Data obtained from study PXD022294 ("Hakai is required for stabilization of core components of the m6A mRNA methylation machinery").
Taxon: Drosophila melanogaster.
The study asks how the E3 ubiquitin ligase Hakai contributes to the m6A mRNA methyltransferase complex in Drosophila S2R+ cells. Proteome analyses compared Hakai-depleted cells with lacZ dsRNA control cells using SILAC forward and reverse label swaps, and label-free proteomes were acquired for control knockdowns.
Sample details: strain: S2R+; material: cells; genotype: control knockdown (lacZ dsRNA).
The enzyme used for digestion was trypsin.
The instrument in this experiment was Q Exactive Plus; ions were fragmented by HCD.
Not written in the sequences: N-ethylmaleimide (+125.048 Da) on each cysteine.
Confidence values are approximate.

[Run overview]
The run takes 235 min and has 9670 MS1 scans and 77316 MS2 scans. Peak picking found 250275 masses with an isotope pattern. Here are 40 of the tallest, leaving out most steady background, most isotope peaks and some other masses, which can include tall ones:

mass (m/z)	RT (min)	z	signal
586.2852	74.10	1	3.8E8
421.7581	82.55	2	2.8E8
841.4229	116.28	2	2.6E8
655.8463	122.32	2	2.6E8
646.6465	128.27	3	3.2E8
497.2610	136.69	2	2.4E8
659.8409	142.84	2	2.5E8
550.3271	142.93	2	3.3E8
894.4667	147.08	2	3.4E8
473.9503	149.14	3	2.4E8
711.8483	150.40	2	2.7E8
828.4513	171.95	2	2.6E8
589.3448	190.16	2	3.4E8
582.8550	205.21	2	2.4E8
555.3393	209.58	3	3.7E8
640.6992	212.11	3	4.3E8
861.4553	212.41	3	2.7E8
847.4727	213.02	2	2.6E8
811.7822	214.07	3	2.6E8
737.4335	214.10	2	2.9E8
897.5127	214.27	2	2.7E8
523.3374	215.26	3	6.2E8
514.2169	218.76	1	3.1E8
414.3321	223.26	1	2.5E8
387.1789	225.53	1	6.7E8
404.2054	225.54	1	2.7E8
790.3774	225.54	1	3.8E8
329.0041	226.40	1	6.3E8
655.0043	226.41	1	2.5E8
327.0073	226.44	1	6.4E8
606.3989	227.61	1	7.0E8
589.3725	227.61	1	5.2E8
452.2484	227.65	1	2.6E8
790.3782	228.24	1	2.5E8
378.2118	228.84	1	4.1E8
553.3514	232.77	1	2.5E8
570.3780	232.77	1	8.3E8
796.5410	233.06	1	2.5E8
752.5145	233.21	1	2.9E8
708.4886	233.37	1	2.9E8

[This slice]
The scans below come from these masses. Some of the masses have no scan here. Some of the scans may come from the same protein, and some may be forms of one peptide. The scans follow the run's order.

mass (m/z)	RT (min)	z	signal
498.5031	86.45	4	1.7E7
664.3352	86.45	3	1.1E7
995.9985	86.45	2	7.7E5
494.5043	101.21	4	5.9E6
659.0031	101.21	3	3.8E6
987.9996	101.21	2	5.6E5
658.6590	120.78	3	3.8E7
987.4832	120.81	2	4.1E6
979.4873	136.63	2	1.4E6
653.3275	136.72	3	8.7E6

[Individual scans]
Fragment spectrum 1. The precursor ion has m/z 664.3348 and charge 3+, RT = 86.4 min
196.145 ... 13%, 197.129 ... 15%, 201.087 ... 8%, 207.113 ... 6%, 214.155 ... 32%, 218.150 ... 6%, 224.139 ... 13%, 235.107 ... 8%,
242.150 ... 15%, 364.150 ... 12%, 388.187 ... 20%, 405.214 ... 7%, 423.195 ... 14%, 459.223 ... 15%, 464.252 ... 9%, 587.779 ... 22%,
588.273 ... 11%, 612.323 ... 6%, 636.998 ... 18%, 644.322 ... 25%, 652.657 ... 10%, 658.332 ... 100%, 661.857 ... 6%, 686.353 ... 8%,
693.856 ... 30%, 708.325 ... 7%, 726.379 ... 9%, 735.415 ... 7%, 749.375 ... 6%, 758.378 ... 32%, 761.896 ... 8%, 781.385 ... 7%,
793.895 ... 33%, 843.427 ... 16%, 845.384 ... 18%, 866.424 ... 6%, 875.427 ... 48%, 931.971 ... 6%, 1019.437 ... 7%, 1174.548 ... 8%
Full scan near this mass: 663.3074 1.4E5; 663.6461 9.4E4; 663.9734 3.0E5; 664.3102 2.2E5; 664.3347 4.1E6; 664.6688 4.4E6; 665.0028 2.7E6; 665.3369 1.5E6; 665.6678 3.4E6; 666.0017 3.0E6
Assignments: y2 +AK (218.150), y4 +VM[Oxidation] (464.252), y6 +ED (708.325), y7 +H (845.384), y7²⁺ (423.195), y10 +SNK (1174.548), y10²⁺ (587.779), y11²⁺ +I (644.322), y12²⁺ +V (693.856), y13²⁺ +E (758.378), y14²⁺ +A (793.895), y15²⁺ +Y (875.427), y16²⁺ +L (931.971), b2 +QL (242.150), b3 +Y (405.214), y7-CH4SO (781.385), y11-CH4SO²⁺ (612.323), y12-CH4SO²⁺ (661.857), y13-CH4SO²⁺ (726.379), y13-H2O²⁺ (749.375), y14-CH4SO²⁺ (761.896), y15-CH4SO²⁺ (843.427), y15-H2O²⁺ (866.424), b2-H2O (224.139), b3-NH3 (388.187), b4-NH3 (459.223), b6-H2O (686.353), a2 (214.155), precursor-H2O³⁺ (658.332), int AE (201.087), int YA-CO (207.113), int YA (235.107), int YAE (364.150)
Possible peptides: {"QLYAEVISNKHEDVM[Oxidation]AK": 0.99}

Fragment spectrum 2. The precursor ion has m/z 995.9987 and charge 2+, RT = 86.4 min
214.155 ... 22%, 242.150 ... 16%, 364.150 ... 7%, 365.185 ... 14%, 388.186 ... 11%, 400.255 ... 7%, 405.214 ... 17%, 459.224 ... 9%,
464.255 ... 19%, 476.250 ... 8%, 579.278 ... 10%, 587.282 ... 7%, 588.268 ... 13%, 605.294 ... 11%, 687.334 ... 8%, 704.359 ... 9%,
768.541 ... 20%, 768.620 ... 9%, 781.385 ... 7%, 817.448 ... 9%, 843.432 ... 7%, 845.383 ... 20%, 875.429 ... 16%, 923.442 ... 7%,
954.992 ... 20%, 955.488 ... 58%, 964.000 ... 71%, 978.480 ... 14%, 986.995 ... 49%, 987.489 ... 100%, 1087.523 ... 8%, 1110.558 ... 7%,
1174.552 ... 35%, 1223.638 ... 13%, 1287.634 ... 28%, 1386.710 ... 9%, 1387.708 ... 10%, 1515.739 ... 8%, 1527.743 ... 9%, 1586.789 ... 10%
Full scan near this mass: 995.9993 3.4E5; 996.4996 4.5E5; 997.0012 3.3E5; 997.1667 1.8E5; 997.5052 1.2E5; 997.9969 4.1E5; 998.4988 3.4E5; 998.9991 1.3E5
Same neutral mass as scan 1, in a different charge state and at about the same time. Recurring here: that scan's b2, b3, y4, y7, y10 and y15²⁺.
Assignments: y3 +M[Oxidation]AK (365.185), y4 +V (464.255), y5 +D (579.278), y7 +HE (845.383), y9 +NK (1087.523), y10 +S (1174.552), y11 +I (1287.634), y12 +V (1386.710), y13 +E (1515.739), y14 +A (1586.789), y15²⁺ +Y (875.429), b2 +QL (242.150), b3 +Y (405.214), b4 +A (476.250), b5 +E (605.294), b6 +V (704.359), b7 +I (817.448), b13 (1527.743), y4-CH4SO (400.255), y7-CH4SO (781.385), y10-CH4SO (1110.558), y11-CH4SO (1223.638), y15-CH4SO²⁺ (843.432), b3-NH3 (388.186), b4-NH3 (459.224), b5-H2O (587.282), b5-NH3 (588.268), b6-NH3 (687.334), a2 (214.155), precursor-CH4SO²⁺ (964.000), precursor-H2O²⁺ (986.995), precursor-NH3²⁺ (987.489), int YAE (364.150), y12 isotope (1387.708)
Possible peptides: {"QLYAEVISNKHEDVM[Oxidation]AK": 0.99}

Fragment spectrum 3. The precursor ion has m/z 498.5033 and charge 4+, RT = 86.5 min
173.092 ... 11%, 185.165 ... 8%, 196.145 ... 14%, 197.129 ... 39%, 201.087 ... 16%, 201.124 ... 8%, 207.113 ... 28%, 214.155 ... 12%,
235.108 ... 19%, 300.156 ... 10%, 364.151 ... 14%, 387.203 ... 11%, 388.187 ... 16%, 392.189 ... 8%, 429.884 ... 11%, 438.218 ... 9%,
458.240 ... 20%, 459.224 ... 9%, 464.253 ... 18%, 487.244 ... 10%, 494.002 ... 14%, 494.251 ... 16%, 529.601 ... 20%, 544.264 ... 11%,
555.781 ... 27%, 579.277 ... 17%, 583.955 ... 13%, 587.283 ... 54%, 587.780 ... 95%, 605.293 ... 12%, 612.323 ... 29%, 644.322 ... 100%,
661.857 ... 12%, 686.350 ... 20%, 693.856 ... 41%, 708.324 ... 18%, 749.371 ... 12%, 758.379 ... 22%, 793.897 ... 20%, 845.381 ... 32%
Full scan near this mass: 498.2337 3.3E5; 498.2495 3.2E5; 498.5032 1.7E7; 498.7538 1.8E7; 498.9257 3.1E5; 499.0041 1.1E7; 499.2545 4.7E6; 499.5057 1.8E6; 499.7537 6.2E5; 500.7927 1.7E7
The same neutral mass as scan 2, in a different charge state and at about the same time. The peaks in common include scan 2's b5, y4, y5 and y7.
Assignments: y4 (464.253), y5 +D (579.277), y6 +E (708.324), y7 +H (845.381), y8²⁺ +K (487.244), y9²⁺ +N (544.264), y10²⁺ +S (587.780), y10³⁺ (392.189), y11²⁺ +I (644.322), y11³⁺ (429.884), y12²⁺ +V (693.856), y13²⁺ +E (758.379), y14²⁺ +A (793.897), y14³⁺ (529.601), y15³⁺ +Y (583.955), y15⁴⁺ (438.218), b5 (605.293), y2-NH3 (201.124), y10-CH4SO²⁺ (555.781), y11-CH4SO²⁺ (612.323), y12-CH4SO²⁺ (661.857), y13-H2O²⁺ (749.371), b3-H2O (387.203), b3-NH3 (388.187), b4-H2O (458.240), b4-NH3 (459.224), b5-H2O (587.283), b6-H2O (686.350), a2 (214.155), precursor-H2O⁴⁺ (494.002), precursor-NH3⁴⁺ (494.251), int AE-CO (173.092), int AE (201.087), int YA-CO (207.113), int YA (235.108), int AEV (300.156), int YAE (364.151)
Possible peptides: {"QLYAEVISNKHEDVM[Oxidation]AK": 0.99}

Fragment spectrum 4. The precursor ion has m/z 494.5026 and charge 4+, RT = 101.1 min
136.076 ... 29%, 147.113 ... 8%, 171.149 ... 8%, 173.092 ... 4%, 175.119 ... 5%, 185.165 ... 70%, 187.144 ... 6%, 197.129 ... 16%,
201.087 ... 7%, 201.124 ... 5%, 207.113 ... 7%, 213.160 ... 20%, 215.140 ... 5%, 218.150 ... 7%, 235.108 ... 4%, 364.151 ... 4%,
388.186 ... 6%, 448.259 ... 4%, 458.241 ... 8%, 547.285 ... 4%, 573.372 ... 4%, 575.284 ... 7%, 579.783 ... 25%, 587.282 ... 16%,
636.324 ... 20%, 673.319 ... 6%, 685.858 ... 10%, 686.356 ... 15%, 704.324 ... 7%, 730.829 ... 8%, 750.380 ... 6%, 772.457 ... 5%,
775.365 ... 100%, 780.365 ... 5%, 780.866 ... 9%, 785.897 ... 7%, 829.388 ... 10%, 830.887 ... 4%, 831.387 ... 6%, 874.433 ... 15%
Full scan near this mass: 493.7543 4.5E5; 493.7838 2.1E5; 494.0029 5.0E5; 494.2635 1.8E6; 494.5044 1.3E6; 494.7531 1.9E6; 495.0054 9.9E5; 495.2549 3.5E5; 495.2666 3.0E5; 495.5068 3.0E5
Relative to scan 1, this peptide measures about 16.00 Da lighter. Recurring here: scan 1's y2. Moved by the same mass, divided by the ion's charge: scan 1's y4 to 448.259, y7 to 829.388, y10²⁺ to 579.783, y11²⁺ to 636.324, y12²⁺ to 685.858.
Assignments: y1 +K (147.113), y2 +A (218.150), y4 +VM (448.259), y7 +HED (829.388), y10²⁺ +SNK (579.783), y11²⁺ +I (636.324), y12²⁺ +V (685.858), y13²⁺ +E (750.380), y14²⁺ +A (785.897), y2-NH3 (201.124), b3-NH3 (388.186), b4-H2O (458.241), b5-H2O (587.282), b6-H2O (686.356), int YAE (364.151), Imm-Y (136.076)
Possible peptides: {"QLYAEVISNKHEDVMAK": 0.99}

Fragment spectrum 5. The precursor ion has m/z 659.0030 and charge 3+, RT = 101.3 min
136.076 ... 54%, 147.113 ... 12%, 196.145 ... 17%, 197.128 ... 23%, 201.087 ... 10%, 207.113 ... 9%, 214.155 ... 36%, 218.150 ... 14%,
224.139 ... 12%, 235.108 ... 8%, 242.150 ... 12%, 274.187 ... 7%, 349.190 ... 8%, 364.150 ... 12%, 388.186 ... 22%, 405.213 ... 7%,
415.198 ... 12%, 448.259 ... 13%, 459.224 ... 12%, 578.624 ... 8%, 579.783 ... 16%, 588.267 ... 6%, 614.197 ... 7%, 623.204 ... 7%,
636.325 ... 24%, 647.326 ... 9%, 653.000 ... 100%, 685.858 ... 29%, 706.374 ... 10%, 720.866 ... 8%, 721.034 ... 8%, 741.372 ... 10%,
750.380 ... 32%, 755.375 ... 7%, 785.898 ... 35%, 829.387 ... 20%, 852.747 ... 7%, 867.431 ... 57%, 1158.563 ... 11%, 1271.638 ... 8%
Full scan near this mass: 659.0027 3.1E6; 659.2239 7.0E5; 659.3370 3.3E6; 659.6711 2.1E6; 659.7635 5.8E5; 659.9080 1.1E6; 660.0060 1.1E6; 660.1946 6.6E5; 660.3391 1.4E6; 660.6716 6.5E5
The same neutral mass as scan 4, in a different charge state and at about the same time. The peaks in common include scan 4's y2, y4, y7, y10²⁺, y11²⁺, y12²⁺, y13²⁺ and y14²⁺.
Assignments: y1 +K (147.113), y2 +A (218.150), y3 +M (349.190), y4 +V (448.259), y7 +HED (829.387), y7²⁺ (415.198), y10 +SNK (1158.563), y10²⁺ (579.783), y11 +I (1271.638), y11²⁺ (636.325), y12²⁺ +V (685.858), y13²⁺ +E (750.380), y14²⁺ +A (785.898), y15²⁺ +Y (867.431), y15³⁺ (578.624), b2 +QL (242.150), b3 +Y (405.213), y13-H2O²⁺ (741.372), b2-H2O (224.139), b3-NH3 (388.186), b4-NH3 (459.224), b5-NH3 (588.267), b13-H2O²⁺ (755.375), a2 (214.155), precursor-H2O³⁺ (653.000), int AE (201.087), int YA-CO (207.113), int YA (235.108), int YAE (364.150), Imm-Y (136.076)
Possible peptides: {"QLYAEVISNKHEDVMAK": 0.99}

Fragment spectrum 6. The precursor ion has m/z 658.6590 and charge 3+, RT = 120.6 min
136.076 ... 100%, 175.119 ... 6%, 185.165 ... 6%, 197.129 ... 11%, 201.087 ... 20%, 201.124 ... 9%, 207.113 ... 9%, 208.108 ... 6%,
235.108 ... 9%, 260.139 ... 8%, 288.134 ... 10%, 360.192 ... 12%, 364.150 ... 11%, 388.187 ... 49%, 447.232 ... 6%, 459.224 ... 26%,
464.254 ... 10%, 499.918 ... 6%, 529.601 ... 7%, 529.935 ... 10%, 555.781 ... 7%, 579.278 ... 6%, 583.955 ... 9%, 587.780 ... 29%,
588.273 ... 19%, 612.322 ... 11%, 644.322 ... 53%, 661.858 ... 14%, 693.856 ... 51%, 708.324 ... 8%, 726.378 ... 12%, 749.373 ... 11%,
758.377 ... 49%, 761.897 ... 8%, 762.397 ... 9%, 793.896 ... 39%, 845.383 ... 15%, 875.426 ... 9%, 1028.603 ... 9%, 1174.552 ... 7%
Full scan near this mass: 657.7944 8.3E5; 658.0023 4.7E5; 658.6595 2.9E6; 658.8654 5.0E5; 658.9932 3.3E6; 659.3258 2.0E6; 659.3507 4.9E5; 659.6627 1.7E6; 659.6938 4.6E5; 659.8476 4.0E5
Compared with scan 1, the neutral mass is about 17.03 Da lighter. Recurring here: that scan's y7, y10, y10²⁺, y11²⁺, y12²⁺, y13²⁺, y14²⁺ and y15²⁺. Shifted by that mass: scan 1's b3 to 388.187.
Assignments: y4 (464.254), y5 +D (579.278), y6 +E (708.324), y7 +H (845.383), y10 +SNK (1174.552), y10²⁺ (587.780), y11²⁺ +I (644.322), y12²⁺ +V (693.856), y13²⁺ +E (758.377), y14²⁺ +A (793.896), y14³⁺ (529.601), y15²⁺ +Y (875.426), y15³⁺ (583.955), b3 +[Gln->pyro-Glu]-QLY (388.187), b4 +A (459.224), y2-NH3 (201.124), y4-NH3 (447.232), y10-CH4SO²⁺ (555.781), y11-CH4SO²⁺ (612.322), y12-CH4SO²⁺ (661.858), y13-CH4SO²⁺ (726.378), y13-H2O²⁺ (749.373), y14-CH4SO²⁺ (761.897), b2-H2O (207.113), a2 (197.129), a3 (360.192), int AE (201.087), int YA (235.108), int YAE (364.150), Imm-Y (136.076), y14³⁺ isotope (529.935), y14-CH4SO²⁺ isotope (762.397)
Possible peptides: {"[Gln->pyro-Glu]-QLYAEVISNKHEDVM[Oxidation]AK": 0.99}

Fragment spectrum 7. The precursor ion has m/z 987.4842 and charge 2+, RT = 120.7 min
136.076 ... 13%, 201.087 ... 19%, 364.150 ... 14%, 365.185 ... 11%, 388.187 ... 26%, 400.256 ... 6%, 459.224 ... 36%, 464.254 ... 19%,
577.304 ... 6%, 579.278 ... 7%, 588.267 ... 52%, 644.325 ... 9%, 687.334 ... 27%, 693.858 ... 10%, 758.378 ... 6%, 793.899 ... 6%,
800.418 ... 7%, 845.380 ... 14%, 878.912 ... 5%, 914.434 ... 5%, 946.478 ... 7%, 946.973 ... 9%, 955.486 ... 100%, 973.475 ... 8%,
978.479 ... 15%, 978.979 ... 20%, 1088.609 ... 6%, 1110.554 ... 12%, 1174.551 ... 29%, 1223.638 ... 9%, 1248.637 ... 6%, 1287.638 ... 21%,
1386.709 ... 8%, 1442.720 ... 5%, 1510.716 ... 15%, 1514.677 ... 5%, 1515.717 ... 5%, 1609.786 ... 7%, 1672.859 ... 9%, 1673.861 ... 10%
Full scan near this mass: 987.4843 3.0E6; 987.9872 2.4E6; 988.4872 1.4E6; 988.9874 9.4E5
The same neutral mass as scan 6, in a different charge state and at about the same time. The peaks in common include that scan's y4, y5, y7, y10, y11²⁺, y12²⁺, y13²⁺ and y14²⁺.
Assignments: y3 +M[Oxidation]AK (365.185), y4 +V (464.254), y5 +D (579.278), y7 +HE (845.380), y8 +K (973.475), y10 +SN (1174.551), y11 +I (1287.638), y11²⁺ (644.325), y12 +V (1386.709), y12²⁺ (693.858), y13²⁺ +E (758.378), y14²⁺ +A (793.899), b3 +[Gln->pyro-Glu]-QLY (388.187), b4 +A (459.224), b5 +E (588.267), b6 +V (687.334), b7 +I (800.418), b13 (1510.716), b14 +V (1609.786), b15²⁺ +M[Oxidation] (878.912), b16²⁺ +A (914.434), y4-CH4SO (400.256), y10-CH4SO (1110.554), y11-CH4SO (1223.638), b11-H2O (1248.637), precursor-CH4SO²⁺ (955.486), precursor-H2O²⁺ (978.479), precursor-NH3²⁺ (978.979), int AE (201.087), int YAE (364.150), Imm-Y (136.076)
Possible peptides: {"[Gln->pyro-Glu]-QLYAEVISNKHEDVM[Oxidation]AK": 0.99}

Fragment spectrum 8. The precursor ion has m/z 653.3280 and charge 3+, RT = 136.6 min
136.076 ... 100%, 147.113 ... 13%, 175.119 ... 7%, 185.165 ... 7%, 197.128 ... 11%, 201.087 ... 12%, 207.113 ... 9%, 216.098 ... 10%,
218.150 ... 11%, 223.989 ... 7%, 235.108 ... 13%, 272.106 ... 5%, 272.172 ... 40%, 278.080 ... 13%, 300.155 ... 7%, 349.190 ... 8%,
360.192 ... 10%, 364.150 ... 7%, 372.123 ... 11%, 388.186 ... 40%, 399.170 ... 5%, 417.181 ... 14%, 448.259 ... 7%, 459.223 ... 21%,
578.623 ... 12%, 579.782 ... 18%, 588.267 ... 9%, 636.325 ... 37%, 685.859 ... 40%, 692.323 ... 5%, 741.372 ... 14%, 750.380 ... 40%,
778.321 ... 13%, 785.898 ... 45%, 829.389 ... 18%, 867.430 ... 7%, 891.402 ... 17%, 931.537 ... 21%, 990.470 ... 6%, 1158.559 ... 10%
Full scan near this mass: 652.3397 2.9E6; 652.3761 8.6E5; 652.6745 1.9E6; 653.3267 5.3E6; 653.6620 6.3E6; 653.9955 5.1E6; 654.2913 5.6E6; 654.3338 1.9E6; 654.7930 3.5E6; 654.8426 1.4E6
Relative to scan 7, the neutral mass is about 15.99 Da lighter. The peaks in common include that scan's b3, b4 and b5. Shifted by that mass, divided by the ion's charge: that scan's y3 to 349.190, y4 to 448.259, y7 to 829.389, y10 to 1158.559, y11²⁺ to 636.325.
Assignments: y1 +K (147.113), y2 +A (218.150), y3 +M (349.190), y4 +V (448.259), y6 +ED (692.323), y7 +H (829.389), y10 +SNK (1158.559), y10²⁺ (579.782), y11²⁺ +I (636.325), y12²⁺ +V (685.859), y13²⁺ +E (750.380), y14²⁺ +A (785.898), y15²⁺ +Y (867.430), y15³⁺ (578.623), b3 +[Gln->pyro-Glu]-QLY (388.186), b4 +A (459.223), b5 +E (588.267), y13-H2O²⁺ (741.372), b2-H2O (207.113), a2 (197.128), a3 (360.192), int AE (201.087), int YA (235.108), int AEV (300.155), int YAE (364.150), int DVMA (417.181), Imm-Y (136.076)
Possible peptides: {"[Gln->pyro-Glu]-QLYAEVISNKHEDVMAK": 0.99}

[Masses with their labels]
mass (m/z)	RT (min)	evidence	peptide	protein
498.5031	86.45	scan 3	QLYAEVISNKHEDVM[Oxidation]AK	Rpn2
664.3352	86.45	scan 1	QLYAEVISNKHEDVM[Oxidation]AK	Rpn2
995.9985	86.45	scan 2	QLYAEVISNKHEDVM[Oxidation]AK	Rpn2
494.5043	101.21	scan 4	QLYAEVISNKHEDVMAK	Rpn2
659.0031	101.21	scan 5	QLYAEVISNKHEDVMAK	Rpn2
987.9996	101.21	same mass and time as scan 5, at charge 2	QLYAEVISNKHEDVMAK	Rpn2
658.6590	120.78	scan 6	[Gln->pyro-Glu]-QLYAEVISNKHEDVM[Oxidation]AK	Rpn2
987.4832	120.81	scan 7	[Gln->pyro-Glu]-QLYAEVISNKHEDVM[Oxidation]AK	Rpn2
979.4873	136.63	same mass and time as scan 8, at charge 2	[Gln->pyro-Glu]-QLYAEVISNKHEDVMAK	Rpn2
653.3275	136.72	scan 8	[Gln->pyro-Glu]-QLYAEVISNKHEDVMAK	Rpn2